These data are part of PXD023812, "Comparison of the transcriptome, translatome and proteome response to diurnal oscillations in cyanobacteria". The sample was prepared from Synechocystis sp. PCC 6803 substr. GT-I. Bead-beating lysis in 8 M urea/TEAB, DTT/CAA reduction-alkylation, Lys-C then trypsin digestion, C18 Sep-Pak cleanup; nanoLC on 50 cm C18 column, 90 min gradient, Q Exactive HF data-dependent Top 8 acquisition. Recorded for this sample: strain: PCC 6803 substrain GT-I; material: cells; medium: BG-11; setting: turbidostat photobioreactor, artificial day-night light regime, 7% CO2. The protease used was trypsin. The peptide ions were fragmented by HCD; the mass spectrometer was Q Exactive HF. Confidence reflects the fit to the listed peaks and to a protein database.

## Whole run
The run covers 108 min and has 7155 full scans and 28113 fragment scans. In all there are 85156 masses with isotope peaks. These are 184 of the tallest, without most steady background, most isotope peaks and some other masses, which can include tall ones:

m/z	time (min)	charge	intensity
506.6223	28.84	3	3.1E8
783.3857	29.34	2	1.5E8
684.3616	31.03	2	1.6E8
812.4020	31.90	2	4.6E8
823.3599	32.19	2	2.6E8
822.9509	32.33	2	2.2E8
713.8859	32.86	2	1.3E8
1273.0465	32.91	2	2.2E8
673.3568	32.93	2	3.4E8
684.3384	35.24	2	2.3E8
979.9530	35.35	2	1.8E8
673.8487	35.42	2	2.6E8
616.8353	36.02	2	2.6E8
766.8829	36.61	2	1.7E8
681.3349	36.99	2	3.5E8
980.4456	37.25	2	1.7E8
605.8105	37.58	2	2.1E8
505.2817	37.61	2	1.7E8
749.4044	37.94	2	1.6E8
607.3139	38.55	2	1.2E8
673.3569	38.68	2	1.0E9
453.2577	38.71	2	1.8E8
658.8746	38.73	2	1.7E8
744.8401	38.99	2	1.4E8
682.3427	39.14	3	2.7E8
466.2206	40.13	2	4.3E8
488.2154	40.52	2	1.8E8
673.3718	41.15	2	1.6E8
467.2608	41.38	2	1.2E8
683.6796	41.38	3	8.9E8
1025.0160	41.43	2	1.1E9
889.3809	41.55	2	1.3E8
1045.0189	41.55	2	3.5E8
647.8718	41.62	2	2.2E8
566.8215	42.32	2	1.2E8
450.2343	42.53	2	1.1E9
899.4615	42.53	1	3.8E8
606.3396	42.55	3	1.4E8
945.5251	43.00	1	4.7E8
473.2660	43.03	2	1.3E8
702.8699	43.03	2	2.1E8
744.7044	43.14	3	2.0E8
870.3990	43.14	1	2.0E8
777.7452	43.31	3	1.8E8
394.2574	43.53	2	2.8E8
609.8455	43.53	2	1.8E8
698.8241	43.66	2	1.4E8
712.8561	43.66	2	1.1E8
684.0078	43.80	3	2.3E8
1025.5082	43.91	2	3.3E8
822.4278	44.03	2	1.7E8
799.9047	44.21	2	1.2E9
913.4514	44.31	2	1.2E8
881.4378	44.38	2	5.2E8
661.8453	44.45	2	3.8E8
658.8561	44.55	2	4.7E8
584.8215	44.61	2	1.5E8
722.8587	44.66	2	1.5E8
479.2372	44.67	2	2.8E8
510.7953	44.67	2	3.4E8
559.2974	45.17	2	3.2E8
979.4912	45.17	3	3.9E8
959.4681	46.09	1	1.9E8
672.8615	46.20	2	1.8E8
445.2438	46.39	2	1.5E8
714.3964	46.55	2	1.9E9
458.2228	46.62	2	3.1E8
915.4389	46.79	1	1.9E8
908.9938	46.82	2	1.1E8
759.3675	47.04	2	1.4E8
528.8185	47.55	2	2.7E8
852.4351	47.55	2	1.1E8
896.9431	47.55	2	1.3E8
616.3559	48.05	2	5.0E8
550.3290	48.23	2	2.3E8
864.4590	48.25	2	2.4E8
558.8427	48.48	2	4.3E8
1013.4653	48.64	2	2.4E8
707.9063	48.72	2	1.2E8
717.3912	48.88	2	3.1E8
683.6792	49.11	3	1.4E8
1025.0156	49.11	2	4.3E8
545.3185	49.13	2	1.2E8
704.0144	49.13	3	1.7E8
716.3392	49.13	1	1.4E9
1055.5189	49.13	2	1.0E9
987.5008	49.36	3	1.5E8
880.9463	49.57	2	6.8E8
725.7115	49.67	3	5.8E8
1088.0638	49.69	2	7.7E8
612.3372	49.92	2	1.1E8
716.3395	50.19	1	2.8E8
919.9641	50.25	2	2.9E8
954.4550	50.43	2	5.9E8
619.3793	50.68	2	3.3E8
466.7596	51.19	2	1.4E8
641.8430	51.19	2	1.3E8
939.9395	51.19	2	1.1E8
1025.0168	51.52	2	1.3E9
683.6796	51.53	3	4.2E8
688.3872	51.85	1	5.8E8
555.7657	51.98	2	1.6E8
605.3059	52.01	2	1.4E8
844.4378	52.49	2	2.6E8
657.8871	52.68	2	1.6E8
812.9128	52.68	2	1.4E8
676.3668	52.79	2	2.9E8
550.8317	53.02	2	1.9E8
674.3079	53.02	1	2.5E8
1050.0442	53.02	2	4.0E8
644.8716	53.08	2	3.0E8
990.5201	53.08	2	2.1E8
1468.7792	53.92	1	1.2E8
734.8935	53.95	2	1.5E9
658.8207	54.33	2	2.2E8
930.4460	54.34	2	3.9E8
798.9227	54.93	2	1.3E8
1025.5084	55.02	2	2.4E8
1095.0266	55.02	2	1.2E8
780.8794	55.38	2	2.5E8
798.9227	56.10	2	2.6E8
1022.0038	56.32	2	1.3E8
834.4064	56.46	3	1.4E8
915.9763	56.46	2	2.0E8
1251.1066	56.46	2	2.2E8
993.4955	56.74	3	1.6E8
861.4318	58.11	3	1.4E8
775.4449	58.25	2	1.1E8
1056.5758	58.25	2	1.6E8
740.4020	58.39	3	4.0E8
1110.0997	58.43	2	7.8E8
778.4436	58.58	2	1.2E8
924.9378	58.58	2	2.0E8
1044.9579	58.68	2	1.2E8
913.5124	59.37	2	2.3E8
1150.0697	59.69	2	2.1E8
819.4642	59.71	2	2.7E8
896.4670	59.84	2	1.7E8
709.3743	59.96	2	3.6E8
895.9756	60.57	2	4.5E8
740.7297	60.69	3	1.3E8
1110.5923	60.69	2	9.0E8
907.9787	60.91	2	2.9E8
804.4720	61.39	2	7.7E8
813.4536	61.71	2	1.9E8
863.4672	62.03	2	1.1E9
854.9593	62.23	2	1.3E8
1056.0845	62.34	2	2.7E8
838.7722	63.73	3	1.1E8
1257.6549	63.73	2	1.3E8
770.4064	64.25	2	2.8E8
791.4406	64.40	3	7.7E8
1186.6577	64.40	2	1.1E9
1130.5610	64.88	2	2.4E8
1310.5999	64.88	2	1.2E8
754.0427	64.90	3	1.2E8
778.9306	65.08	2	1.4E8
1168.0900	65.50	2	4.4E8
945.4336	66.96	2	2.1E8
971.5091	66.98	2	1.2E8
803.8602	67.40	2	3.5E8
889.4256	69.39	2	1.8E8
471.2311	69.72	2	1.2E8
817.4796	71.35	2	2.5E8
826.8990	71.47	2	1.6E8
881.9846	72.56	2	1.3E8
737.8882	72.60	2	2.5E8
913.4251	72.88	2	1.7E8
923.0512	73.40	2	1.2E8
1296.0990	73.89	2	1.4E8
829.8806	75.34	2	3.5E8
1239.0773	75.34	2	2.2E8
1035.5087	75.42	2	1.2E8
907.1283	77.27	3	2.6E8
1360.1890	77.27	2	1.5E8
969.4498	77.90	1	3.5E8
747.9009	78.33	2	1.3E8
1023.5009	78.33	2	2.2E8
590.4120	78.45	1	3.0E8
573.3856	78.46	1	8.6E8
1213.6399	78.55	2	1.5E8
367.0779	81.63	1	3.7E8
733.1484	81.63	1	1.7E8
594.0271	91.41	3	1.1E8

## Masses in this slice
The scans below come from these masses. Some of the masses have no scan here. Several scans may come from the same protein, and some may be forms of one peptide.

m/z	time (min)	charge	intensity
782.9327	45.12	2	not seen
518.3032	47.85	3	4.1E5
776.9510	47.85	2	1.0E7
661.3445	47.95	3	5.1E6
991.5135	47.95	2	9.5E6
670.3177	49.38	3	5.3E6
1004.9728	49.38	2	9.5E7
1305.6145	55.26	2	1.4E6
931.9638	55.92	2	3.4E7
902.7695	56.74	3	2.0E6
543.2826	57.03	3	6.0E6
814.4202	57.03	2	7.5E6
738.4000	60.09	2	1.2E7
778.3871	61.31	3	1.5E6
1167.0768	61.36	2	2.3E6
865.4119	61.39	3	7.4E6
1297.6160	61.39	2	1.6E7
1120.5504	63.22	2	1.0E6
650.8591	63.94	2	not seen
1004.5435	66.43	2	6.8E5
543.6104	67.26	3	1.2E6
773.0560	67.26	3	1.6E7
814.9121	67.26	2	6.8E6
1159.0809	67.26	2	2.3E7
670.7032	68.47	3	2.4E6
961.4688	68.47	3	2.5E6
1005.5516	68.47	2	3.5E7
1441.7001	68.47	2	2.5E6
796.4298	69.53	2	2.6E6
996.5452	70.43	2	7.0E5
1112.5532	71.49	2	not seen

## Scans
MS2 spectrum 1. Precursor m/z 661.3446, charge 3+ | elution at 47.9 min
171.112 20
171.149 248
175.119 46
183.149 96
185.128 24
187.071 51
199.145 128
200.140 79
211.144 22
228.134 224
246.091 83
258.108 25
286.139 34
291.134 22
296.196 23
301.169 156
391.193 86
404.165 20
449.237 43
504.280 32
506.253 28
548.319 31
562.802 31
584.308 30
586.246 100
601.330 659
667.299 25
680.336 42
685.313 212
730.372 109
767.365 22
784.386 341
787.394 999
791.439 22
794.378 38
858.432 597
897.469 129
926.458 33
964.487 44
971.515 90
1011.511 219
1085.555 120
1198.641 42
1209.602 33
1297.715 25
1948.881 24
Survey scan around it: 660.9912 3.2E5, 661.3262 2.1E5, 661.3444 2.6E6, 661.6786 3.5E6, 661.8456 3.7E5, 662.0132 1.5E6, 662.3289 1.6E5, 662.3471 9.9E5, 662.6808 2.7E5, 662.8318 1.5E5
Peaks accounted for: internal-AV at 171.11, a2 at 171.15, y1 at 175.12, internal-PI-CO at 183.15, internal-LA at 185.13, internal-DA at 187.07, b2 at 199.15, internal-IN-CO at 200.14, internal-PI at 211.14, internal-IN at 228.13, internal-AGE at 258.11, internal-DAV at 286.14, y5++ at 301.17, y3 at 391.19, y4 at 504.28, y5-NH3 at 584.31, y5 at 601.33, b7-H2O at 667.30, b7 at 685.31, y6 at 730.37, b8 at 784.39, y7 at 787.39, y8 at 858.43, b9 at 897.47, y9 at 971.52, b10 at 1011.51, y10 at 1085.56, y11 at 1198.64, y12 at 1297.72
Ranking:
1. VVDGQDAVINLAGEPISER, secure, 99%
Source protein: Epimerase family protein slr1223 (slr1223, P73467)

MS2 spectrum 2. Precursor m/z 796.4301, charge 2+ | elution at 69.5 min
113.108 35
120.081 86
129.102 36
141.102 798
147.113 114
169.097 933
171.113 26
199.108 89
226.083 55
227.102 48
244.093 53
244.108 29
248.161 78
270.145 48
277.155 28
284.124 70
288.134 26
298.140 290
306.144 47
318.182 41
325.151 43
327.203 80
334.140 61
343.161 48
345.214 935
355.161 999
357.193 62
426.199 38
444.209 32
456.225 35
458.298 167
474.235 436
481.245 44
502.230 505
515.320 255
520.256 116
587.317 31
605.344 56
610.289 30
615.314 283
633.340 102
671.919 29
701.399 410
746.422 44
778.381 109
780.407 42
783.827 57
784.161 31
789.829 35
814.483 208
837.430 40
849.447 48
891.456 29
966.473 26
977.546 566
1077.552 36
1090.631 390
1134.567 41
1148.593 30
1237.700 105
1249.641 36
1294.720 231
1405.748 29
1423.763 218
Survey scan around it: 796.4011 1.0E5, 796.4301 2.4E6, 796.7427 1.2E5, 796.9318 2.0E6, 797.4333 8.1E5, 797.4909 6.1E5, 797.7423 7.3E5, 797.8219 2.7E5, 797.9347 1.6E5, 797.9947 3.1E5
Peaks accounted for: F immonium at 120.08, y1-H2O at 129.10, a2 at 141.10, y1 at 147.11, b2 at 169.10, internal-GL at 171.11, internal-PT at 199.11, internal-WG at 244.11, y2 at 248.16, a3 at 270.15, internal-IY at 277.16, b3 at 298.14, internal-GFI at 318.18, y3-H2O at 327.20, internal-EGF at 334.14, y3 at 345.21, b4 at 355.16, internal-IWG at 357.19, y4 at 458.30, a5 at 474.24, internal-GFIY at 481.25, b5 at 502.23, y5 at 515.32, internal-YIWG at 520.26, a6 at 587.32, b6 at 615.31, y6 at 701.40, b7 at 778.38, y7 at 814.48, b8 at 891.46, y8 at 977.55, y9 at 1090.63, b10 at 1134.57, y10 at 1237.70, y11 at 1294.72, y12-H2O at 1405.75, y12 at 1423.76
Ranking:
1. [Delta:H(2)C(2)]-AAEGFIYIWGLPTK, probable, 90%
Source protein: Argininosuccinate synthase (argG, P77973)

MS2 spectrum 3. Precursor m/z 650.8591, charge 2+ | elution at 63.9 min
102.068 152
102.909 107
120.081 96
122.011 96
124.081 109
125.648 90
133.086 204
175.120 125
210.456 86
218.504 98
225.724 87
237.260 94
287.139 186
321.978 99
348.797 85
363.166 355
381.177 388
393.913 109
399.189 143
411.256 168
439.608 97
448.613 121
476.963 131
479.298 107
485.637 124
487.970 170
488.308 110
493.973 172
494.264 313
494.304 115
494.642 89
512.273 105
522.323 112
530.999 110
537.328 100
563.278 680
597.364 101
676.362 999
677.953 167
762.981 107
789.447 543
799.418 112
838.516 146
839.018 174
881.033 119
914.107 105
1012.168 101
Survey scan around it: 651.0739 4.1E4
Peaks accounted for: y1 at 175.12, b4-H2O at 381.18, b4 at 399.19, b5-H2O at 494.26, b5 at 512.27, y5 at 563.28, y6 at 676.36, y7 at 789.45
Ranking:
1. [Gln->pyro-Glu]-QLSSLIITTADR, probable, 90%
Source protein: Methylenetetrahydrofolate--tRNA-(uracil-5-)-methyltransferase TrmFO (trmFO, Q55692)

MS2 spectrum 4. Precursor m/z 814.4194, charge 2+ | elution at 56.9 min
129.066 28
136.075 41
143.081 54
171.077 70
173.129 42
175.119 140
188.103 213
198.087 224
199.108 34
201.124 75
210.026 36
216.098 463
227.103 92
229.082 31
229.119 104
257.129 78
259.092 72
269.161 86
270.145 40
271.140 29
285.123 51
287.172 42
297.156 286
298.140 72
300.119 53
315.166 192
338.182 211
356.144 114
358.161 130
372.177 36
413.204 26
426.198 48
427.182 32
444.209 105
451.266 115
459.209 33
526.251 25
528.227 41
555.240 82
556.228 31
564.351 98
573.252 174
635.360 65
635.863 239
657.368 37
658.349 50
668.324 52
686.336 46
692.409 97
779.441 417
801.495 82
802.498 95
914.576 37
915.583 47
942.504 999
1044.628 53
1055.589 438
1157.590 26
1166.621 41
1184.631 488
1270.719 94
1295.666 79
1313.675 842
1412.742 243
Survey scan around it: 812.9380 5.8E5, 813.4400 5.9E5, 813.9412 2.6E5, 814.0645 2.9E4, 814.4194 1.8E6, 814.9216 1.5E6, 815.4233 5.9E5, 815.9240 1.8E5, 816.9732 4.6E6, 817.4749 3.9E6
Peaks accounted for: Y immonium at 136.08, internal-TV-CO at 173.13, y1 at 175.12, a2 at 188.10, b2-H2O at 198.09, internal-TV at 201.12, b2 at 216.10, internal-VE at 229.12, internal-EE at 259.09, a3 at 287.17, b3-H2O at 297.16, b3-NH3 at 298.14, b3 at 315.17, y2 at 338.18, internal-VEE at 358.16, internal-EEI at 372.18, b4-H2O at 426.20, b4-NH3 at 427.18, b4 at 444.21, y3 at 451.27, internal-TVEE at 459.21, b5-H2O at 555.24, b5-NH3 at 556.23, y4 at 564.35, b5 at 573.25, b6-H2O at 668.32, b6 at 686.34, y5 at 692.41, y6 at 779.44, y7 at 942.50, y8 at 1055.59, y9-H2O at 1166.62, y9 at 1184.63, y10-H2O at 1295.67, y10 at 1313.68, y11 at 1412.74
Ranking:
1. NTVEEIYSQLIYR, secure, 99%
Source protein: Argininosuccinate synthase (argG, P77973)

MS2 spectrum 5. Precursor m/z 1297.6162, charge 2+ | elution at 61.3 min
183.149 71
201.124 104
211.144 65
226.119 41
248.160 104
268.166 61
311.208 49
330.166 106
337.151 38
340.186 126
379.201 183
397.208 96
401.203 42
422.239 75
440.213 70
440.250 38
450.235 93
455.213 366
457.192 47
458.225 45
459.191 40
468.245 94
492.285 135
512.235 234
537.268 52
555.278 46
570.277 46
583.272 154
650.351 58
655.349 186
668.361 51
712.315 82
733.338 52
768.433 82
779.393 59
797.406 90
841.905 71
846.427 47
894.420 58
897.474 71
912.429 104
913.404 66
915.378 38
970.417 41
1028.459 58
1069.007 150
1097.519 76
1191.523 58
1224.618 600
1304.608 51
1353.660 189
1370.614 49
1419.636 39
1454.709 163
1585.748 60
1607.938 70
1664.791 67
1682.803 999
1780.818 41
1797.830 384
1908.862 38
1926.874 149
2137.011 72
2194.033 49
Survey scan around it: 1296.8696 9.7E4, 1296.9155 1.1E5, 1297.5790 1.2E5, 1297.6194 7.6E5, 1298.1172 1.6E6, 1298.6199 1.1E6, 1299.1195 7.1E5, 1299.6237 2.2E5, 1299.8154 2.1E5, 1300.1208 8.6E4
Peaks accounted for: internal-PL-CO at 183.15, b2 at 201.12, internal-PL at 211.14, internal-AGP at 226.12, y2 at 248.16, internal-GPL at 268.17, b3 at 330.17, internal-PLE at 340.19, y3 at 379.20, internal-GPLE at 397.21, b4 at 401.20, b5-H2O at 440.21, internal-PLED at 455.21, internal-EPTE at 457.19, b5 at 458.23, internal-PMTE at 459.19, y4 at 492.29, b6-H2O at 537.27, b6 at 555.28, internal-PTEEI at 570.28, b7-H2O at 650.35, y5 at 655.35, b7 at 668.36, internal-PTEEIY at 733.34, y6 at 768.43, b8-H2O at 779.39, b8 at 797.41, y14++ at 841.91, b9-H2O at 894.42, y7 at 897.47, b9 at 912.43, y18++ at 1069.01, y19++ at 1097.52, y10 at 1224.62, y11 at 1353.66, b13 at 1370.61, y12 at 1454.71, y13 at 1585.75, y14-H2O at 1664.79, y14 at 1682.80, y15 at 1797.83, y16-H2O at 1908.86, y16 at 1926.87, y18 at 2137.01, y19 at 2194.03
Ranking:
1. SIEAGPLEDPMTEPTEEIYLMTK, secure, 99%
Source protein: Argininosuccinate synthase (argG, P77973)

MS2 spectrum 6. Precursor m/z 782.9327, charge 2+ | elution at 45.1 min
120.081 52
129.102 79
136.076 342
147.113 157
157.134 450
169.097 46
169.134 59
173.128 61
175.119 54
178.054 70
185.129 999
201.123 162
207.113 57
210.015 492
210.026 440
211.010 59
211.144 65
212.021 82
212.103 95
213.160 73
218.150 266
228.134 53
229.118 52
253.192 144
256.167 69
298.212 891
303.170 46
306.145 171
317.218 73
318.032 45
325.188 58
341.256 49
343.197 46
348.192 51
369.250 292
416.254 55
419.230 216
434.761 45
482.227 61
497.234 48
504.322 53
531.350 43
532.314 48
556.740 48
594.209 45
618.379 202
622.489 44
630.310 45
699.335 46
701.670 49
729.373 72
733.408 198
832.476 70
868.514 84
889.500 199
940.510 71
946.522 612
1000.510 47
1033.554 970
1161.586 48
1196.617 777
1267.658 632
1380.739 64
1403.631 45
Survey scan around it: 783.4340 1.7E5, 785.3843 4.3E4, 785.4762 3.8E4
Peaks accounted for: y1-H2O at 129.10, Y immonium at 136.08, y1 at 147.11, a2 at 157.13, b2 at 185.13, y2-NH3 at 201.12, internal-LV at 213.16, y2 at 218.15, b3 at 298.21, y3 at 317.22, a4 at 341.26, internal-IAY at 348.19, b4 at 369.25, a5 at 504.32, y5 at 531.35, b5 at 532.31, y6 at 618.38, y7 at 733.41, y8 at 832.48, y9 at 889.50, y10 at 946.52, y11 at 1033.55, y12 at 1196.62, y13 at 1267.66, y14 at 1380.74
Ranking:
1. ALIAYSGGVDSTLVAK, secure, 99%
Source protein: Uncharacterized protein slr1717 (slr1717, P73846)

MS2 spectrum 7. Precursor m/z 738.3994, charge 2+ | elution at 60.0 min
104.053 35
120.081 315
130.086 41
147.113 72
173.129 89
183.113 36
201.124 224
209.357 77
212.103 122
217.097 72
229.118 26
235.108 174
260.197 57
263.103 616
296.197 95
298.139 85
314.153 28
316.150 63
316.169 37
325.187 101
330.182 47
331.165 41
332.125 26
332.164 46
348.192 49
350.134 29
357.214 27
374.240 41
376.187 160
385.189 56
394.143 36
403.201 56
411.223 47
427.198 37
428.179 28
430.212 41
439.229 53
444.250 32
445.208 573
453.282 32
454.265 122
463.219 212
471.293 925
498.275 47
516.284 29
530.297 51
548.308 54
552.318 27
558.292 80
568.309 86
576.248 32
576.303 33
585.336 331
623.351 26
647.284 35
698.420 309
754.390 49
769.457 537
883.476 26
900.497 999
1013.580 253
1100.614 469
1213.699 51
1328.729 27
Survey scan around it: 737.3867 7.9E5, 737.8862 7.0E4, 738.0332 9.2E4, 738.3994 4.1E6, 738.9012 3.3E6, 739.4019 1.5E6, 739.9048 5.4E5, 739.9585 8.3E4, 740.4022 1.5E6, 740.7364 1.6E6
Peaks accounted for: M immonium at 104.05, F immonium at 120.08, y1-NH3 at 130.09, y1 at 147.11, internal-IS-CO at 173.13, internal-IS-H2O at 183.11, internal-IS at 201.12, internal-NP at 212.10, internal-DI at 229.12, a2 at 235.11, y2 at 260.20, b2 at 263.10, internal-DIS-H2O at 298.14, internal-SIM-H2O at 314.15, internal-DIS at 316.15, internal-IMA at 316.17, internal-LNP at 325.19, internal-SIM at 332.16, a3 at 348.19, y3-NH3 at 357.21, y3 at 374.24, b3 at 376.19, internal-SIMA at 403.20, internal-MALN at 430.21, internal-LNPN at 439.23, b4-H2O at 445.21, y4-H2O at 453.28, y4-NH3 at 454.27, b4 at 463.22, y4 at 471.29, a5 at 548.31, b5-H2O at 558.29, y5-NH3 at 568.31, b5 at 576.30, y5 at 585.34, y6 at 698.42, y7 at 769.46, y8-NH3 at 883.48, y8 at 900.50, y9 at 1013.58, y10 at 1100.61, y11 at 1213.70, y12 at 1328.73
Ranking:
1. FDISIMALNPNLK, secure, 99%
Source protein: Argininosuccinate synthase (argG, P77973)

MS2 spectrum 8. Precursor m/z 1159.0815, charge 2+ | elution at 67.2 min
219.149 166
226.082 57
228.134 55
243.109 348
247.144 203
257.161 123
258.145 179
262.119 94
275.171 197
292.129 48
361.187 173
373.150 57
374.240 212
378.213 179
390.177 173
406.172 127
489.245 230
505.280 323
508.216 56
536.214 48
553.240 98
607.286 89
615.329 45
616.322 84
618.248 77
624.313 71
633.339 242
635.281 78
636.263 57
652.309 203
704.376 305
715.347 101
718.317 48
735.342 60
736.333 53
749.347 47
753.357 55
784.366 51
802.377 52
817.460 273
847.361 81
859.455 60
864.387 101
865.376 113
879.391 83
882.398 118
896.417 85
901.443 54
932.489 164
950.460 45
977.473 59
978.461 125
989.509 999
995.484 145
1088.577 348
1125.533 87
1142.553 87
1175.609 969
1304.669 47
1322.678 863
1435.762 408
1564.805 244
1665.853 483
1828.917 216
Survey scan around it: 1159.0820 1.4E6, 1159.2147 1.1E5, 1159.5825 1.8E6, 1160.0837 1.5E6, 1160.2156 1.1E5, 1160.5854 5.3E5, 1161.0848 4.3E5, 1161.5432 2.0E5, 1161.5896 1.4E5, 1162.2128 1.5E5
Peaks accounted for: a2 at 219.15, internal-VQ at 228.13, internal-NQ at 243.11, b2 at 247.14, y2-H2O at 257.16, y2-NH3 at 258.15, internal-FN at 262.12, y2 at 275.17, internal-QY at 292.13, b3 at 361.19, y3 at 374.24, internal-FNQ at 390.18, internal-NQY at 406.17, b4 at 489.25, y4 at 505.28, internal-FNQY at 553.24, a5 at 624.31, y5 at 633.34, b5-NH3 at 635.28, b5 at 652.31, y6 at 704.38, b6-H2O at 735.34, b6-NH3 at 736.33, b6 at 753.36, y7 at 817.46, b7-H2O at 864.39, b7-NH3 at 865.38, b7 at 882.40, y8 at 932.49, b8-H2O at 977.47, b8-NH3 at 978.46, y9 at 989.51, b8 at 995.48, y10 at 1088.58, b9-NH3 at 1125.53, b9 at 1142.55, y11 at 1175.61, y12-H2O at 1304.67, y12 at 1322.68, y13 at 1435.76, y14 at 1564.81, y15 at 1665.85, y16 at 1828.92
Ranking:
1. VFNQYTELFSVGDLAQMVQK, secure, 99%
Source protein: Sulfolipid biosynthesis protein SqdB (sqdB, P73128)

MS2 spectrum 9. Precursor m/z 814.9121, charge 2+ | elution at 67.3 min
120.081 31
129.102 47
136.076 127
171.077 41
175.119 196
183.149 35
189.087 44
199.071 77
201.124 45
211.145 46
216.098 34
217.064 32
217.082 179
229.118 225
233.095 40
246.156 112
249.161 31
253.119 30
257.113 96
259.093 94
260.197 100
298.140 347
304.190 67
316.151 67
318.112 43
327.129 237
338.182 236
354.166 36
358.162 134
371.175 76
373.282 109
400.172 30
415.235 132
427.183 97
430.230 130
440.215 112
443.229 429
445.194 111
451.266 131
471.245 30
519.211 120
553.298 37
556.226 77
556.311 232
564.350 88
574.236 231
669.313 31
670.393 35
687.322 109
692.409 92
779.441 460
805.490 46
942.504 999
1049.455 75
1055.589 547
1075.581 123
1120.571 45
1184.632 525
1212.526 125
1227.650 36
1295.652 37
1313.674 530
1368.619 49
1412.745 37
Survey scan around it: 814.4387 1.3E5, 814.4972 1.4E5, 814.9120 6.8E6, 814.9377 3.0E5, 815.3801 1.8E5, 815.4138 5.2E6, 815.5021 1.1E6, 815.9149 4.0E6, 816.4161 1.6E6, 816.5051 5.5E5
Against scan 4, this peptide measures about 0.99 Da heavier. Shared peaks include scan 4's y4, y5, y6, y7, y8, y9, y10 and y11. Shifted by that mass: scan 4's b2 to 217.08, b3 to 316.15, b4 to 445.19, b5 to 574.24, b6 to 687.32.
Peaks accounted for: Y immonium at 136.08, y1 at 175.12, a2 at 189.09, b2-H2O at 199.07, internal-TV at 201.12, internal-SQ at 216.10, b2 at 217.08, internal-VE at 229.12, internal-EE at 259.09, b3-H2O at 298.14, b3 at 316.15, y2 at 338.18, internal-VEE at 358.16, b4-H2O at 427.18, b4 at 445.19, y3 at 451.27, internal-VEEI at 471.25, b5-H2O at 556.23, y4 at 564.35, b5 at 574.24, b6-H2O at 669.31, b6 at 687.32, y5 at 692.41, y6 at 779.44, y7 at 942.50, y8 at 1055.59, y9 at 1184.63, y10 at 1313.67, y11 at 1412.75
Ranking:
1. N[Deamidated]TVEEIYSQLIYR, secure, 99%
Source protein: Argininosuccinate synthase (argG, P77973)

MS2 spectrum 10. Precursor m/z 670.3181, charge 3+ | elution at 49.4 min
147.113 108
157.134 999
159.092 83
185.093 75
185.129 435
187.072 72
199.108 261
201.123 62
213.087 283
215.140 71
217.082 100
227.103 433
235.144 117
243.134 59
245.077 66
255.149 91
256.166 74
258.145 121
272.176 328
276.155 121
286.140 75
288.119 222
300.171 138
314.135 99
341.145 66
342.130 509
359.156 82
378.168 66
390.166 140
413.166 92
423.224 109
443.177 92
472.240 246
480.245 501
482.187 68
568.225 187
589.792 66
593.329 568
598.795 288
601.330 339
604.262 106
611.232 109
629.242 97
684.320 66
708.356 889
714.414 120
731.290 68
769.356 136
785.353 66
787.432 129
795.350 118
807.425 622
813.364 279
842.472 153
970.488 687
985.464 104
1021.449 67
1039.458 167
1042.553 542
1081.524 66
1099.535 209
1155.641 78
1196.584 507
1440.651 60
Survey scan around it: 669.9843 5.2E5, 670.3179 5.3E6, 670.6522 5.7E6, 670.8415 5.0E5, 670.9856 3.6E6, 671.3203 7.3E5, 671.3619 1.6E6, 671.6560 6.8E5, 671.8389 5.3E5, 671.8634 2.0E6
Peaks accounted for: y1 at 147.11, a2 at 157.13, internal-PD-CO at 185.09, b2 at 185.13, internal-AD at 187.07, internal-TP at 199.11, internal-PD at 213.09, internal-DT at 217.08, internal-EP at 227.10, internal-DE at 245.08, b3 at 256.17, y2-H2O at 258.15, y2 at 276.16, internal-DIG at 286.14, internal-ADT at 288.12, internal-DTP at 314.14, internal-PDE at 342.13, internal-YVD at 378.17, internal-PEY at 390.17, y3 at 423.22, internal-TPDE at 443.18, b5 at 472.24, y4 at 480.25, internal-PDEPE at 568.23, y10-H2O++ at 589.79, y5 at 593.33, y10++ at 598.80, internal-PEYVD at 604.26, b7 at 684.32, y6 at 708.36, internal-PDEPEY at 731.29, y13++ at 769.36, b8-H2O at 795.35, y7 at 807.43, b8 at 813.36, y8 at 970.49, b10-H2O at 1021.45, b10 at 1039.46, y9-H2O at 1081.52, y9 at 1099.54, y10 at 1196.58, y12 at 1440.65
Ranking:
1. AIADTPDEPEYVDIGFEK, secure, 99%
Source protein: Argininosuccinate synthase (argG, P77973)

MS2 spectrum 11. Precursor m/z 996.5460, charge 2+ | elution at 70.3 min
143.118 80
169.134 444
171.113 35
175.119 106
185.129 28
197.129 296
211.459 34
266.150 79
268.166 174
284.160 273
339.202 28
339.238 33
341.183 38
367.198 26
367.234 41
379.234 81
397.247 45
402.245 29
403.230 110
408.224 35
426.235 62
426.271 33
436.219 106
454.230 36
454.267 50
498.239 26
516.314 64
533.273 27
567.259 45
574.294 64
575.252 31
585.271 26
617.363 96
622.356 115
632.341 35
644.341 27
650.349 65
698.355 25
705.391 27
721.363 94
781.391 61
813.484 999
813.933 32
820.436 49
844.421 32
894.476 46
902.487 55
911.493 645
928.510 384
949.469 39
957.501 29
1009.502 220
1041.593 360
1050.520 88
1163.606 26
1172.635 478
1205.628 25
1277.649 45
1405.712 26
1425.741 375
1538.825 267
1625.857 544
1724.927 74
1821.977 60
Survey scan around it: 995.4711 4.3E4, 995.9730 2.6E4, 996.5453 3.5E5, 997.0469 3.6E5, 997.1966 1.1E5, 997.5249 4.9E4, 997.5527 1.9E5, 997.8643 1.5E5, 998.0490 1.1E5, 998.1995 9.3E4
Peaks accounted for: a2 at 143.12, internal-PV-CO at 169.13, b2 at 171.11, y1 at 175.12, internal-PV at 197.13, internal-PVS-H2O at 266.15, b3 at 268.17, internal-PVS at 284.16, a4 at 339.24, internal-LN[Ammonia-loss]GV at 367.20, b4 at 367.23, internal-IPVS at 397.25, y3 at 403.23, a5 at 426.27, b5 at 454.27, y4 at 516.31, y5 at 617.36, y7 at 813.48, y17-H2O++ at 902.49, y17++ at 911.49, y8 at 928.51, y9 at 1041.59, y10 at 1172.64, y13 at 1425.74, y14 at 1538.83, y15 at 1625.86, y16 at 1724.93, y17 at 1821.98
Ranking:
1. GIPVSLN[Ammonia-loss]GVMLDPVTLVER, favoured, 70%
Source protein: Argininosuccinate synthase (argG, P77973), if the peptide is right

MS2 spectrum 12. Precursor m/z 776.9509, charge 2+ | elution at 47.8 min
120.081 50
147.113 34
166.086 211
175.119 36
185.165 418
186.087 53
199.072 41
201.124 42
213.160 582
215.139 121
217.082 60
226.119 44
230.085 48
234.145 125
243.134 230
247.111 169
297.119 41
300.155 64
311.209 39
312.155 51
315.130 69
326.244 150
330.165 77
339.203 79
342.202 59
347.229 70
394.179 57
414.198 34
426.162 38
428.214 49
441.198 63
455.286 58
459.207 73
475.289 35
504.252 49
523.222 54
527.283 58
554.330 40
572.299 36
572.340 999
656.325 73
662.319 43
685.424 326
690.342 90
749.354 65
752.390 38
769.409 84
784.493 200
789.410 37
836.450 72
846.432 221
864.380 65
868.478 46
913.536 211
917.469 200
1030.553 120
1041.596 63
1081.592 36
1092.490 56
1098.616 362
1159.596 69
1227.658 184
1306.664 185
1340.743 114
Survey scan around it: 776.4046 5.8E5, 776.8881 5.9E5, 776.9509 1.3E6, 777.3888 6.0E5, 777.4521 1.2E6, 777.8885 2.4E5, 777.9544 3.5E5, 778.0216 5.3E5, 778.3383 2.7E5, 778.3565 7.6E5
Peaks accounted for: y1 at 147.11, a2 at 185.17, internal-GQ at 186.09, internal-IS at 201.12, b2 at 213.16, internal-LE-CO at 215.14, internal-PGA at 226.12, y2 at 234.15, internal-LE at 243.13, internal-EGQ-H2O at 297.12, internal-LEG at 300.16, internal-EGQ at 315.13, b3 at 326.24, internal-LPGA at 339.20, internal-VLE at 342.20, y3 at 347.23, internal-GQEV at 414.20, internal-LEGQ at 428.21, b4 at 455.29, y5 at 475.29, y6-H2O at 554.33, y6 at 572.34, y7 at 685.42, b7-NH3 at 752.39, b7 at 769.41, y8 at 784.49, b8 at 868.48, y9 at 913.54, y10 at 1041.60, y11-NH3 at 1081.59, y11 at 1098.62, y12 at 1227.66, y13 at 1340.74
Ranking:
1. LVLEGQEVLPGAISK, secure, 99%
Source protein: Epimerase family protein slr1223 (slr1223, P73467)

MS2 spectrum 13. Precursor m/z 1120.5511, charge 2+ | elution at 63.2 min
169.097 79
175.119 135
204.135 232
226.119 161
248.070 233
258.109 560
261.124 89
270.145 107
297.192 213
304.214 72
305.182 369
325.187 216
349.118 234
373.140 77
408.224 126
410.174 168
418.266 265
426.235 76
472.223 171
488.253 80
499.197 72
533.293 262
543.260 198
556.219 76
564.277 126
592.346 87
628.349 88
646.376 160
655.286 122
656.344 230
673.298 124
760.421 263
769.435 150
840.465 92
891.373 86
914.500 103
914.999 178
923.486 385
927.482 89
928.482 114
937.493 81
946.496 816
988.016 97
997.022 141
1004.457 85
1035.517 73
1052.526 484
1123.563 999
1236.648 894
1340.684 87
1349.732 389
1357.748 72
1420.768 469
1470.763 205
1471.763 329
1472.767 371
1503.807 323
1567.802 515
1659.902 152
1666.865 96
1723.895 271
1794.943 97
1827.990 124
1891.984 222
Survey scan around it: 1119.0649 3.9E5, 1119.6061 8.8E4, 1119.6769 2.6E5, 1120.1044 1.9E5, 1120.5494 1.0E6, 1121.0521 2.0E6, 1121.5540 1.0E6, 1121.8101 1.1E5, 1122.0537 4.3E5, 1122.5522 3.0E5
Peaks accounted for: internal-PA at 169.10, y2 at 204.14, internal-PAG at 226.12, b2 at 248.07, internal-TPA at 270.15, y3 at 305.18, internal-PAGV at 325.19, b3 at 349.12, y4 at 418.27, internal-PAGVM[Oxidation] at 472.22, b5-H2O at 499.20, y5 at 533.29, internal-PAGVM[Oxidation]A at 543.26, b6-H2O at 556.22, y6 at 646.38, b7-H2O at 655.29, b7 at 673.30, y7 at 760.42, b9 at 891.37, y18-CH4SO++ at 914.50, y18-CH4SO++ iso1 at 915.00, y8 at 923.49, y18-H2O++ at 937.49, y18++ at 946.50, y19-H2O++ at 988.02, y19++ at 997.02, b10 at 1004.46, y9 at 1052.53, y10 at 1123.56, y11 at 1236.65, y12 at 1349.73, y13 at 1420.77, y14-CH4SO at 1503.81, y14 at 1567.80, y16-CH4SO at 1659.90, y15 at 1666.87, y16 at 1723.90, y17 at 1794.94, y18-CH4SO at 1827.99, y18 at 1891.98
Ranking:
1. SC[Carbamidomethyl]TPAGVM[Oxidation]ALLAEYNLDLTGK, secure, 99%
Source protein: Bifunctional protein FolD (folD, Q55626)

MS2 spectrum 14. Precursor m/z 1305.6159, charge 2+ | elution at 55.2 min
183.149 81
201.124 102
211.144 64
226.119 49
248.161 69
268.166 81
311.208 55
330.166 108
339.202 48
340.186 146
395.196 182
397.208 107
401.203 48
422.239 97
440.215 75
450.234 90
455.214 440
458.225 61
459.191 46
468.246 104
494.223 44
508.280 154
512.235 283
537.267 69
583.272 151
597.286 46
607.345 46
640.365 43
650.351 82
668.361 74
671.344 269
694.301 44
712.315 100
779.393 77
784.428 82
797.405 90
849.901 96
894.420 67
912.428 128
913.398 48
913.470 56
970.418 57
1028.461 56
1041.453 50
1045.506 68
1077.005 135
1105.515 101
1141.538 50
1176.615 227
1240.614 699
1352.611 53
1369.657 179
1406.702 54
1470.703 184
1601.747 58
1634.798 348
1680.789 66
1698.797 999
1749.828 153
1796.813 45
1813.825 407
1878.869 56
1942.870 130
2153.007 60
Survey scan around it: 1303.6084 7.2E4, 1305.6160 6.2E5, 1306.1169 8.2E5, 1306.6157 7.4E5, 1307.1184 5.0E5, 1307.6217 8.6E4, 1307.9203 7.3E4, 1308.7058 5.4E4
Relative to scan 5, this peptide measures about 16.00 Da heavier. Shared peaks include that scan's b2, b3, b4, b5, b7, b8, b9 and y2. Shifted by that mass: that scan's y3 to 395.20, y4 to 508.28, y5 to 671.34, y6 to 784.43, y7 to 913.47.
Peaks accounted for: internal-PL-CO at 183.15, b2 at 201.12, internal-PL at 211.14, internal-AGP at 226.12, y2 at 248.16, internal-GPL at 268.17, b3 at 330.17, internal-AGPL at 339.20, internal-PLE at 340.19, y3 at 395.20, internal-GPLE at 397.21, b4 at 401.20, b5-H2O at 440.22, internal-PLED at 455.21, b5 at 458.23, internal-PMTE at 459.19, y4 at 508.28, b6-H2O at 537.27, y5-CH4SO at 607.35, a7 at 640.37, b7-H2O at 650.35, b7 at 668.36, y5 at 671.34, b8-H2O at 779.39, y6 at 784.43, b8 at 797.41, y14++ at 849.90, b9-H2O at 894.42, b9 at 912.43, y7 at 913.47, y18++ at 1077.01, y19++ at 1105.52, y10-CH4SO at 1176.62, y10 at 1240.61, b13-H2O at 1352.61, y11 at 1369.66, y12-CH4SO at 1406.70, y12 at 1470.70, y13 at 1601.75, y14-CH4SO at 1634.80, y14-H2O at 1680.79, y14 at 1698.80, y15-CH4SO at 1749.83, y15-NH3 at 1796.81, y15 at 1813.83, y16-CH4SO at 1878.87, y16 at 1942.87, y18 at 2153.01
Ranking:
1. SIEAGPLEDPMTEPTEEIYLM[Oxidation]TK, secure, 99%
Source protein: Argininosuccinate synthase (argG, P77973)

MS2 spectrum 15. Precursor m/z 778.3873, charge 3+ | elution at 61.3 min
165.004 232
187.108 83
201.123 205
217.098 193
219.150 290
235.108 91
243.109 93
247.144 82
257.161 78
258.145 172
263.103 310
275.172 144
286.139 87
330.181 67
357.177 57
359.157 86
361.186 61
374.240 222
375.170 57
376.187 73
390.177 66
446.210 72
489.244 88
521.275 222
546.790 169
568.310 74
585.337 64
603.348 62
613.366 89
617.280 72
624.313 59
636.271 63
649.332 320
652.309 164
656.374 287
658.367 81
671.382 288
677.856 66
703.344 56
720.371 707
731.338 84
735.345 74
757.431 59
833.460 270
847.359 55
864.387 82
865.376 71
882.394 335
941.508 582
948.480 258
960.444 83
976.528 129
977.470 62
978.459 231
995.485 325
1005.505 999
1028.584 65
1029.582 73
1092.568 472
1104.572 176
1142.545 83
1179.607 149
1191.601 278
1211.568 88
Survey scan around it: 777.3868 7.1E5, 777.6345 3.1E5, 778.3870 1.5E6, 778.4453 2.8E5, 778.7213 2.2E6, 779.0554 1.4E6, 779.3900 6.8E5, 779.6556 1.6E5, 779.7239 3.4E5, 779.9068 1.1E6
Against scan 8, the neutral mass is about 15.99 Da heavier. Shared peaks include that scan's b3, b4, b5, b7, b8, b9, y2 and y3. Moved by the same mass: scan 8's y4 to 521.28, y5 to 649.33, y6 to 720.37, y7 to 833.46, y8 to 948.48.
Peaks accounted for: internal-SV at 187.11, internal-FS-H2O at 217.10, a2 at 219.15, internal-FS at 235.11, internal-NQ at 243.11, b2 at 247.14, y2-H2O at 257.16, y2-NH3 at 258.15, y2 at 275.17, internal-GDL at 286.14, internal-GDLA at 357.18, internal-SVGD at 359.16, b3 at 361.19, y3 at 374.24, internal-QM[Oxidation]V at 375.17, internal-FNQ at 390.18, internal-AQM[Oxidation]V at 446.21, b4 at 489.24, y4 at 521.28, y5-CH4SO at 585.34, a5 at 624.31, y5 at 649.33, b5 at 652.31, y6-CH4SO at 656.37, y6-NH3 at 703.34, y6 at 720.37, b6-H2O at 735.35, y7 at 833.46, b7-H2O at 864.39, b7-NH3 at 865.38, b7 at 882.39, y9-CH4SO at 941.51, y8 at 948.48, b8-H2O at 977.47, b8-NH3 at 978.46, b8 at 995.49, y9 at 1005.51, y10 at 1104.57, b9 at 1142.55, y11 at 1191.60, b10-H2O at 1211.57
Ranking:
1. VFNQYTELFSVGDLAQM[Oxidation]VQK, secure, 99%
Source protein: Sulfolipid biosynthesis protein SqdB (sqdB, P73128)

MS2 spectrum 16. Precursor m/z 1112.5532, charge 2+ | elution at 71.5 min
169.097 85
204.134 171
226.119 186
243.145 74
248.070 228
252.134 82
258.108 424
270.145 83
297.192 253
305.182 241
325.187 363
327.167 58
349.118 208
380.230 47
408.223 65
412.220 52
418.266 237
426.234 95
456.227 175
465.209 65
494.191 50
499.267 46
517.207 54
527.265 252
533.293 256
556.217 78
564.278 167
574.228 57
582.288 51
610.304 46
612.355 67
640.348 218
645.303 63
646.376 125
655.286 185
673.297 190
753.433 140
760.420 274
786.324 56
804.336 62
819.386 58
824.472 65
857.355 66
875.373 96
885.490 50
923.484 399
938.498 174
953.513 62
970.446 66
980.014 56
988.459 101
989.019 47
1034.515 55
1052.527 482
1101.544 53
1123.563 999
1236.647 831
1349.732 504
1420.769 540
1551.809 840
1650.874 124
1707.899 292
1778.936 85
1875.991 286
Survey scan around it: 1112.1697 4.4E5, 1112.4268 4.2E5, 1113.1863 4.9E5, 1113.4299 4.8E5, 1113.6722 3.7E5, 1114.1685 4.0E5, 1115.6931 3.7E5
Against scan 13, this peptide measures about 16.00 Da lighter. The peaks in common include scan 13's y6, y7, y8, y9, y10, y11, y12 and y13. Shifted by that mass: that scan's b9 to 875.37, b10 to 988.46, y14 to 1551.81, y15 to 1650.87, y16 to 1707.90.
Peaks accounted for: internal-PA at 169.10, y2 at 204.13, internal-PAG at 226.12, b2 at 248.07, internal-TPA-H2O at 252.13, internal-TPA at 270.15, y3 at 305.18, internal-PAGV at 325.19, internal-TPAG at 327.17, b3 at 349.12, y4 at 418.27, internal-PAGVM at 456.23, b5 at 517.21, internal-PAGVMA at 527.27, y5 at 533.29, b6-H2O at 556.22, b6 at 574.23, a7 at 645.30, y6 at 646.38, b7-H2O at 655.29, b7 at 673.30, y7 at 760.42, b8-H2O at 786.32, b8 at 804.34, b9 at 875.37, y8 at 923.48, y18++ at 938.50, b10-H2O at 970.45, y19-H2O++ at 980.01, b10 at 988.46, y19++ at 989.02, y9-H2O at 1034.52, y9 at 1052.53, b11 at 1101.54, y10 at 1123.56, y11 at 1236.65, y12 at 1349.73, y13 at 1420.77, y14 at 1551.81, y15 at 1650.87, y16 at 1707.90, y17 at 1778.94, y18 at 1875.99
Ranking:
1. SC[Carbamidomethyl]TPAGVMALLAEYNLDLTGK, secure, 99%
Source protein: Bifunctional protein FolD (folD, Q55626)

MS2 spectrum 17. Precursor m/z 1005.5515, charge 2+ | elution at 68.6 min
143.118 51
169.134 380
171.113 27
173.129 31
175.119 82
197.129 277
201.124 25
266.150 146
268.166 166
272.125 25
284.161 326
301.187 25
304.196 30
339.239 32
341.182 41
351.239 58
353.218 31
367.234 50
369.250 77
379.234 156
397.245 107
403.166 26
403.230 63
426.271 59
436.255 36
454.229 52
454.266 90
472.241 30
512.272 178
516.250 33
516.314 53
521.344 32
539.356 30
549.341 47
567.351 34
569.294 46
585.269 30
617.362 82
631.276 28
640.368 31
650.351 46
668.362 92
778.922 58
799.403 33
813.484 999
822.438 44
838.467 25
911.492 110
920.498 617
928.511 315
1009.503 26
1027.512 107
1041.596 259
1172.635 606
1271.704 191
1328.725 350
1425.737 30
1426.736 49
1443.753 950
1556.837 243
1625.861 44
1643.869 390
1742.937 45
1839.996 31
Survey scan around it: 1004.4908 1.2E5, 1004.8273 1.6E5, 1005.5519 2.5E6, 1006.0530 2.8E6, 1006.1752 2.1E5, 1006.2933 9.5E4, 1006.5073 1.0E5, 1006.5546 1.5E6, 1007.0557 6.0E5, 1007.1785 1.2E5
Peaks accounted for: a2 at 143.12, internal-PV-CO at 169.13, b2 at 171.11, internal-SL-CO at 173.13, y1 at 175.12, internal-PV at 197.13, internal-SL at 201.12, internal-PVS-H2O at 266.15, b3 at 268.17, internal-N[Deamidated]GV at 272.13, internal-PVS at 284.16, a4 at 339.24, b4 at 367.23, internal-IPVS at 397.25, internal-N[Deamidated]GVM at 403.17, y3 at 403.23, a5 at 426.27, b5-H2O at 436.26, b5 at 454.27, internal-PVSLN[Deamidated] at 512.27, y4 at 516.31, a6 at 539.36, b6-H2O at 549.34, b6 at 567.35, internal-PVSLN[Deamidated]G at 569.29, y5 at 617.36, y14++ at 778.92, y7 at 813.48, y15++ at 822.44, b9 at 838.47, y8-NH3 at 911.49, y17++ at 920.50, y8 at 928.51, y9 at 1041.60, y10 at 1172.64, y11 at 1271.70, y12 at 1328.73, y13-H2O at 1425.74, y13-NH3 at 1426.74, y13 at 1443.75, y14 at 1556.84, y15-H2O at 1625.86, y15 at 1643.87, y16 at 1742.94, y17 at 1840.00
Ranking:
1. GIPVSLN[Deamidated]GVMLDPVTLVER, secure, 99%
Source protein: Argininosuccinate synthase (argG, P77973)

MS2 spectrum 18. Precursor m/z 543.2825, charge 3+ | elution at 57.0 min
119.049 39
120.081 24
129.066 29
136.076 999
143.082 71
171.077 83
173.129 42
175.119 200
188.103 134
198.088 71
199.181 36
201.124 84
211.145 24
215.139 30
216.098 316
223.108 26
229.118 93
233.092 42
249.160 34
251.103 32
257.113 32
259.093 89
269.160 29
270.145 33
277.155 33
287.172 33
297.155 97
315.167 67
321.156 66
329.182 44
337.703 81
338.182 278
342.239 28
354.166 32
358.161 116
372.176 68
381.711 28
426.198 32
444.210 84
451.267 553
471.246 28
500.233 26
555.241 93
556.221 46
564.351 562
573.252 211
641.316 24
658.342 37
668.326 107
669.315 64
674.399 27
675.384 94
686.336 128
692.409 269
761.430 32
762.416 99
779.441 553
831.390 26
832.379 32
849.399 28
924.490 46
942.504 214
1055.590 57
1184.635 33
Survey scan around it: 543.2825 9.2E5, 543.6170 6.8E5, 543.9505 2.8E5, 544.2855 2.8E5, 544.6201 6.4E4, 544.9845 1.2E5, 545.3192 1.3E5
The same neutral mass as scan 4, in a different charge state and at about the same time. The peaks in common include scan 4's y2, y3, y4, y5, y6, y7, y8 and y9.
Peaks accounted for: Y immonium at 136.08, internal-TV-CO at 173.13, y1 at 175.12, a2 at 188.10, b2-H2O at 198.09, internal-TV at 201.12, b2 at 216.10, internal-YS-CO at 223.11, internal-VE at 229.12, internal-YS-H2O at 233.09, internal-IY-CO at 249.16, internal-YS at 251.10, internal-EE at 259.09, internal-IY at 277.16, a3 at 287.17, b3-H2O at 297.16, b3 at 315.17, y2-NH3 at 321.16, internal-SQL at 329.18, y2 at 338.18, internal-EEI-H2O at 354.17, internal-VEE at 358.16, internal-EEI at 372.18, y6-NH3++ at 381.71, b4-H2O at 426.20, b4 at 444.21, y3 at 451.27, internal-VEEI at 471.25, b5-H2O at 555.24, b5-NH3 at 556.22, y4 at 564.35, b5 at 573.25, a6 at 658.34, b6-H2O at 668.33, b6-NH3 at 669.32, y5-NH3 at 675.38, b6 at 686.34, y5 at 692.41, y6-H2O at 761.43, y6-NH3 at 762.42, y6 at 779.44, b7-H2O at 831.39, b7-NH3 at 832.38, b7 at 849.40, y7-H2O at 924.49, y7 at 942.50, y8 at 1055.59, y9 at 1184.64
Ranking:
1. NTVEEIYSQLIYR, secure, 99%
Source protein: Argininosuccinate synthase (argG, P77973)

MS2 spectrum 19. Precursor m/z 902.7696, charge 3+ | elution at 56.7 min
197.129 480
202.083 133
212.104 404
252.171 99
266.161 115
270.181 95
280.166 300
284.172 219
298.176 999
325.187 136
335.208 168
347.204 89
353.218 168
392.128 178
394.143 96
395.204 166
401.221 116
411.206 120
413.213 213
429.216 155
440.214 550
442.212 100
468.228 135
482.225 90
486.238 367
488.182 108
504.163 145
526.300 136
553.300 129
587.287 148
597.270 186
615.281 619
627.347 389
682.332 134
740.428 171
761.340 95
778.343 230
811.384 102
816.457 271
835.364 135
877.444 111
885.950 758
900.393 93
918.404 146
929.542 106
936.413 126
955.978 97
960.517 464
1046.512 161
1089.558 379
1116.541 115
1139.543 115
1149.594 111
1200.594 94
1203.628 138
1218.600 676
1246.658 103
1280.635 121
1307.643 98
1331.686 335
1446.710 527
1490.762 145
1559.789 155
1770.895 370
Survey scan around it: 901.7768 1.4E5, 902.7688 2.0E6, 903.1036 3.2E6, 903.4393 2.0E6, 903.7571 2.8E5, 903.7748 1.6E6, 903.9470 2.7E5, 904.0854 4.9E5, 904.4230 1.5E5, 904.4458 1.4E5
Peaks accounted for: b2 at 197.13, internal-PN at 212.10, y2-H2O at 266.16, a3 at 270.18, b3-H2O at 280.17, y2 at 284.17, b3 at 298.18, internal-PNI at 325.19, y3-H2O at 395.20, a4 at 401.22, b4-H2O at 411.21, y3 at 413.21, b4 at 429.22, internal-PNID at 440.21, b5-H2O at 468.23, b5 at 486.24, y4 at 526.30, internal-PNIDI at 553.30, a6 at 587.29, b6-H2O at 597.27, b6 at 615.28, y5 at 627.35, y6 at 740.43, b7 at 778.34, b8 at 835.36, y15-NH3++ at 877.44, y15++ at 885.95, b9-H2O at 918.40, b9 at 936.41, y17-H2O++ at 955.98, y8 at 960.52, y18++ at 1046.51, y9 at 1089.56, y20++ at 1139.54, y10-H2O at 1200.59, y10 at 1218.60, y11 at 1331.69, y12 at 1446.71, y13 at 1559.79, y15 at 1770.90
Ranking:
1. [Delta:H(2)C(2)]-LGTMGEYGTPNIDIEEGYITIEHK, probable, 90%
Source protein: Sulfolipid biosynthesis protein SqdB (sqdB, P73128)

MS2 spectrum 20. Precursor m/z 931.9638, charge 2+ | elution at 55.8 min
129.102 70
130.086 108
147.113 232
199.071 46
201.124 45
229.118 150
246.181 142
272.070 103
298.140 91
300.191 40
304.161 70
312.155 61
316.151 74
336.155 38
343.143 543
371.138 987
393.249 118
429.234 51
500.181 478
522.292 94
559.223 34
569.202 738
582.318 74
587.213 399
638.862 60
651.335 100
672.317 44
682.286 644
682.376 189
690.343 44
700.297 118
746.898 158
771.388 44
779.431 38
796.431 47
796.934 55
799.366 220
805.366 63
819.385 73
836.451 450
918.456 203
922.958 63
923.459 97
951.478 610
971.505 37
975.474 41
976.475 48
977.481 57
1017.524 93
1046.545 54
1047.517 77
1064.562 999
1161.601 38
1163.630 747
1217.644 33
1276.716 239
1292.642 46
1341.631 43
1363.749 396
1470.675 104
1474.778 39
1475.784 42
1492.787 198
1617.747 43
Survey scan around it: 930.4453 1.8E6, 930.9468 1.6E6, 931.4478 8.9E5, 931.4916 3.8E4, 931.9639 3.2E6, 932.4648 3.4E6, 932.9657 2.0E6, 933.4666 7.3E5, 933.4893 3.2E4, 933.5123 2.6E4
Peaks accounted for: y1-H2O at 129.10, y1-NH3 at 130.09, y1 at 147.11, internal-SL at 201.12, internal-VE at 229.12, y2 at 246.18, b3 at 272.07, internal-VES-H2O at 298.14, internal-SLV at 300.19, internal-VES at 316.15, a4 at 343.14, b4 at 371.14, y3 at 393.25, internal-VESL at 429.23, b5 at 500.18, y4 at 522.29, b6-H2O at 569.20, y10++ at 582.32, b6 at 587.21, y11++ at 638.86, y5 at 651.34, b7-H2O at 682.29, y12++ at 682.38, b7 at 700.30, y13++ at 746.90, y6 at 779.43, y14++ at 796.43, y14++ iso1 at 796.93, b8 at 799.37, y7 at 836.45, precursor-H2O++ at 922.96, precursor-H2O++ iso1 at 923.46, y8 at 951.48, y9-H2O at 1046.55, y9 at 1064.56, y10 at 1163.63, y11 at 1276.72, b13 at 1341.63, y12 at 1363.75, b14 at 1470.68, y13-H2O at 1474.78, y13-H2O iso1 at 1475.78, y13 at 1492.79, b15 at 1617.75
Ranking:
1. C[Pyro-carbamidomethyl]GAVESLVIDGKEEFVK, favoured, 70%
Source protein: Argininosuccinate synthase (argG, P77973), if the peptide is right

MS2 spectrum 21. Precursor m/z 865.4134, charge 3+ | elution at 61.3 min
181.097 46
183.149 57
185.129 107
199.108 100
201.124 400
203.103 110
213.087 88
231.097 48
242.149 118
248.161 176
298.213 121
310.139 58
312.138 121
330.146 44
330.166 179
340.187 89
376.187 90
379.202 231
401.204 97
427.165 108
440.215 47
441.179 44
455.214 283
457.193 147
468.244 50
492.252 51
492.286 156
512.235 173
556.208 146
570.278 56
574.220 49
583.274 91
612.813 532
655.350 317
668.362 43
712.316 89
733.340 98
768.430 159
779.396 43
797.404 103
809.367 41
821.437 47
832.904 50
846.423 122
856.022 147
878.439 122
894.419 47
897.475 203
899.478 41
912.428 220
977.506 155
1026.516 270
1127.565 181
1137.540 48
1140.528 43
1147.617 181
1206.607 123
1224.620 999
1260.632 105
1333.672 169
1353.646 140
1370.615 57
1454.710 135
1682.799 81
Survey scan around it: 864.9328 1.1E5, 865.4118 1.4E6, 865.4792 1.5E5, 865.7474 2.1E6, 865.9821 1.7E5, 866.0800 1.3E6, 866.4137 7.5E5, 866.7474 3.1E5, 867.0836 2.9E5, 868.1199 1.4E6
Same neutral mass as scan 5, at another charge and at about the same time. Recurring here: that scan's y3, y4, y5, y6, y7, y10, y12 and y14.
Peaks accounted for: y3-H2O++ at 181.10, internal-PT at 199.11, b2 at 201.12, internal-TE-CO at 203.10, internal-DP at 213.09, internal-TE at 231.10, y2 at 248.16, internal-PMT-H2O at 312.14, internal-PMT at 330.15, b3 at 330.17, internal-PLE at 340.19, y3 at 379.20, b4 at 401.20, b5-H2O at 440.22, internal-PLED at 455.21, internal-EPTE at 457.19, y4 at 492.29, internal-PTEEI at 570.28, y10++ at 612.81, y5 at 655.35, b7 at 668.36, internal-PTEEIY at 733.34, y6 at 768.43, b8-H2O at 779.40, b8 at 797.40, y14-H2O++ at 832.90, b9-H2O at 894.42, y7 at 897.48, b9 at 912.43, y8 at 1026.52, y9 at 1127.57, b11 at 1140.53, y10-H2O at 1206.61, y10 at 1224.62, b13 at 1370.62, y12 at 1454.71, y14 at 1682.80
Ranking:
1. SIEAGPLEDPMTEPTEEIYLMTK, secure, 99%
Source protein: Argininosuccinate synthase (argG, P77973)

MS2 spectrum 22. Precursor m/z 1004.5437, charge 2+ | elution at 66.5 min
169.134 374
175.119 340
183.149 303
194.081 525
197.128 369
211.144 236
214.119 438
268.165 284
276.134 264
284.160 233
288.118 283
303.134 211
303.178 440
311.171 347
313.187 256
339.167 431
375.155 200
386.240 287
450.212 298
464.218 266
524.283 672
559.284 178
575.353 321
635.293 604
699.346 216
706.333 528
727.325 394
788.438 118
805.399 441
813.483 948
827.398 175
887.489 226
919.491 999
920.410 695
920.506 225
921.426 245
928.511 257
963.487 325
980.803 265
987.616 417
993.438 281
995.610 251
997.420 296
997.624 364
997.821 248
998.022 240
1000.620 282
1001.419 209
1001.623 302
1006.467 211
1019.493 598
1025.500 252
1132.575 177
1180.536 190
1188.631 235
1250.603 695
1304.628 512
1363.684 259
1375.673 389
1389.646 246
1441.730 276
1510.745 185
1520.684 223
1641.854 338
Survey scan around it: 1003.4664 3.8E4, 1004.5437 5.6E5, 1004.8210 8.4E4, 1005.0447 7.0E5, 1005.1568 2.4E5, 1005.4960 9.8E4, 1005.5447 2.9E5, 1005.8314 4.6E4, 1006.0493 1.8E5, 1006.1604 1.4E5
Peaks accounted for: y1 at 175.12, b3 at 268.17, y7 at 813.48, y17-CH4SO++ at 887.49, y17++ at 919.49, y8 at 928.51, y10 at 1188.63, y13 at 1441.73, y15 at 1641.85
Ranking:
1. GIPVSLN[Ammonia-loss]GVM[Oxidation]LDPVTLVER, uncertain, 40%
Source protein: Argininosuccinate synthase (argG, P77973), if the peptide is right

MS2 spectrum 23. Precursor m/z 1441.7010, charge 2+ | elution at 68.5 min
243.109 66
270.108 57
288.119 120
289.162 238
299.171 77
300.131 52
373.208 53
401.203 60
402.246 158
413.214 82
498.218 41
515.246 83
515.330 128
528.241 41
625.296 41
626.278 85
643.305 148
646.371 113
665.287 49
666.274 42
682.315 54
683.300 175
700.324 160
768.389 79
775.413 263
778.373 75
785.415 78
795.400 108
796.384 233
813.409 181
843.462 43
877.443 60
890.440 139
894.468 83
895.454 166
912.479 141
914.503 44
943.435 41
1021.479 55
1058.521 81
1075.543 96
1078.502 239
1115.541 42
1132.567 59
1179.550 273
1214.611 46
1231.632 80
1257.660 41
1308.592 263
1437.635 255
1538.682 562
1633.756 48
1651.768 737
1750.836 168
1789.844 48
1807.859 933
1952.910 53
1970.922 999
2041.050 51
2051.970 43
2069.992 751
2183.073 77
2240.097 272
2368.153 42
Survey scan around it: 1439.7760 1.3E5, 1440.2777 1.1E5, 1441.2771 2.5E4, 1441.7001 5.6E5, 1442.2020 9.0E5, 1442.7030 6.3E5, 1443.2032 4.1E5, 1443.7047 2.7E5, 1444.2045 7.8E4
Peaks accounted for: internal-NQ at 243.11, b3-H2O at 270.11, b3 at 288.12, y2 at 289.16, internal-QGI at 299.17, internal-NQG at 300.13, a4 at 373.21, b4 at 401.20, y3 at 402.25, internal-LNQG at 413.21, b5-NH3 at 498.22, b5 at 515.25, y4 at 515.33, b6-H2O at 625.30, b6-NH3 at 626.28, b6 at 643.31, y5 at 646.37, b7-H2O at 682.32, b7-NH3 at 683.30, b7 at 700.32, y6 at 775.41, a8 at 785.42, b8-H2O at 795.40, b8-NH3 at 796.38, b8 at 813.41, y7 at 890.44, b9-H2O at 894.47, b9-NH3 at 895.45, b9 at 912.48, y8 at 1021.48, b10-NH3 at 1058.52, b10 at 1075.54, y9 at 1078.50, b11-NH3 at 1115.54, b11 at 1132.57, y10 at 1179.55, b12-NH3 at 1214.61, b12 at 1231.63, y11 at 1308.59, y12 at 1437.64, y13 at 1538.68, y14-H2O at 1633.76, y14 at 1651.77, y15 at 1750.84, y16-H2O at 1789.84, y16 at 1807.86, y17-H2O at 1952.91, y17 at 1970.92, y18-H2O at 2051.97, y18 at 2069.99, y19 at 2183.07, y20 at 2240.10, y21 at 2368.15
Ranking:
1. ATDLNQGIVYGVLTEETGMDEMLINR, secure, 99%
Source protein: Sulfolipid biosynthesis protein SqdB (sqdB, P73128)

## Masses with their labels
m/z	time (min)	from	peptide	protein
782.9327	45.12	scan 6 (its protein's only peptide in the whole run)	ALIAYSGGVDSTLVAK	slr1717 (rests on one peptide)
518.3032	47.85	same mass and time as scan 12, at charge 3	LVLEGQEVLPGAISK	slr1223
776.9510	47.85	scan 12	LVLEGQEVLPGAISK	slr1223
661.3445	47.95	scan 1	VVDGQDAVINLAGEPISER	slr1223
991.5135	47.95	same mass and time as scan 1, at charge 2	VVDGQDAVINLAGEPISER	slr1223
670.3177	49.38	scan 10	AIADTPDEPEYVDIGFEK	argG
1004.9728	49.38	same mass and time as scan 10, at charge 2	AIADTPDEPEYVDIGFEK	argG
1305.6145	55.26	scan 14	SIEAGPLEDPMTEPTEEIYLM[Oxidation]TK	argG
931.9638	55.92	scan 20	C[Pyro-carbamidomethyl]GAVESLVIDGKEEFVK (uncertain)	argG, if the peptide is right
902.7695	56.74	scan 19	[Delta:H(2)C(2)]-LGTMGEYGTPNIDIEEGYITIEHK	sqdB
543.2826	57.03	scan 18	NTVEEIYSQLIYR	argG
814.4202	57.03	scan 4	NTVEEIYSQLIYR	argG
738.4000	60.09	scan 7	FDISIMALNPNLK	argG
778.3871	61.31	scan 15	VFNQYTELFSVGDLAQM[Oxidation]VQK	sqdB
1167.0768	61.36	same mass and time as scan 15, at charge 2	VFNQYTELFSVGDLAQM[Oxidation]VQK	sqdB
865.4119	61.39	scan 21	SIEAGPLEDPMTEPTEEIYLMTK	argG
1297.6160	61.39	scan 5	SIEAGPLEDPMTEPTEEIYLMTK	argG
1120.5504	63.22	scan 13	SC[Carbamidomethyl]TPAGVM[Oxidation]ALLAEYNLDLTGK	folD
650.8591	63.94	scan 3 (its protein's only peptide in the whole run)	[Gln->pyro-Glu]-QLSSLIITTADR	trmFO (rests on one peptide)
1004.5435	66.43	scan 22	GIPVSLN[Ammonia-loss]GVM[Oxidation]LDPVTLVER (only a guess)	argG, if the peptide is right
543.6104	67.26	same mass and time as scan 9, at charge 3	N[Deamidated]TVEEIYSQLIYR	argG
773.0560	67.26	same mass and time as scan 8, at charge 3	VFNQYTELFSVGDLAQMVQK	sqdB
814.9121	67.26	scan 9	N[Deamidated]TVEEIYSQLIYR	argG
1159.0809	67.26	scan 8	VFNQYTELFSVGDLAQMVQK	sqdB
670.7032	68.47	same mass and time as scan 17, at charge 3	GIPVSLN[Deamidated]GVMLDPVTLVER	argG
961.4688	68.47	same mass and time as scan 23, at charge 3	ATDLNQGIVYGVLTEETGMDEMLINR	sqdB
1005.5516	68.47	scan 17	GIPVSLN[Deamidated]GVMLDPVTLVER	argG
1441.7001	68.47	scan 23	ATDLNQGIVYGVLTEETGMDEMLINR	sqdB
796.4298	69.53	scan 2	[Delta:H(2)C(2)]-AAEGFIYIWGLPTK	argG
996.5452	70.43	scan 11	GIPVSLN[Ammonia-loss]GVMLDPVTLVER (uncertain)	argG, if the peptide is right
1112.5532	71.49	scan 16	SC[Carbamidomethyl]TPAGVMALLAEYNLDLTGK	folD

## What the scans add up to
- Scans 1 and 12: 2 peptides of Epimerase family protein slr1223 (slr1223, P73467). These scans cover residues 65-83 and 273-287 of its 307 residues.
- Scans 2, 4, 5, 7, 9, 10, 14, 17, 18 and 21: 6 peptides of Argininosuccinate synthase (argG, P77973). These scans cover residues 130-142, 186-245, 303-315 and 379-392 of its 400 residues. Scans 11, 20 and 22 may belong here too.
- Scans 8, 15, 19 and 23: 3 peptides of Sulfolipid biosynthesis protein SqdB (sqdB, P73128). These scans cover residues 142-165, 203-228 and 289-308 of its 383 residues.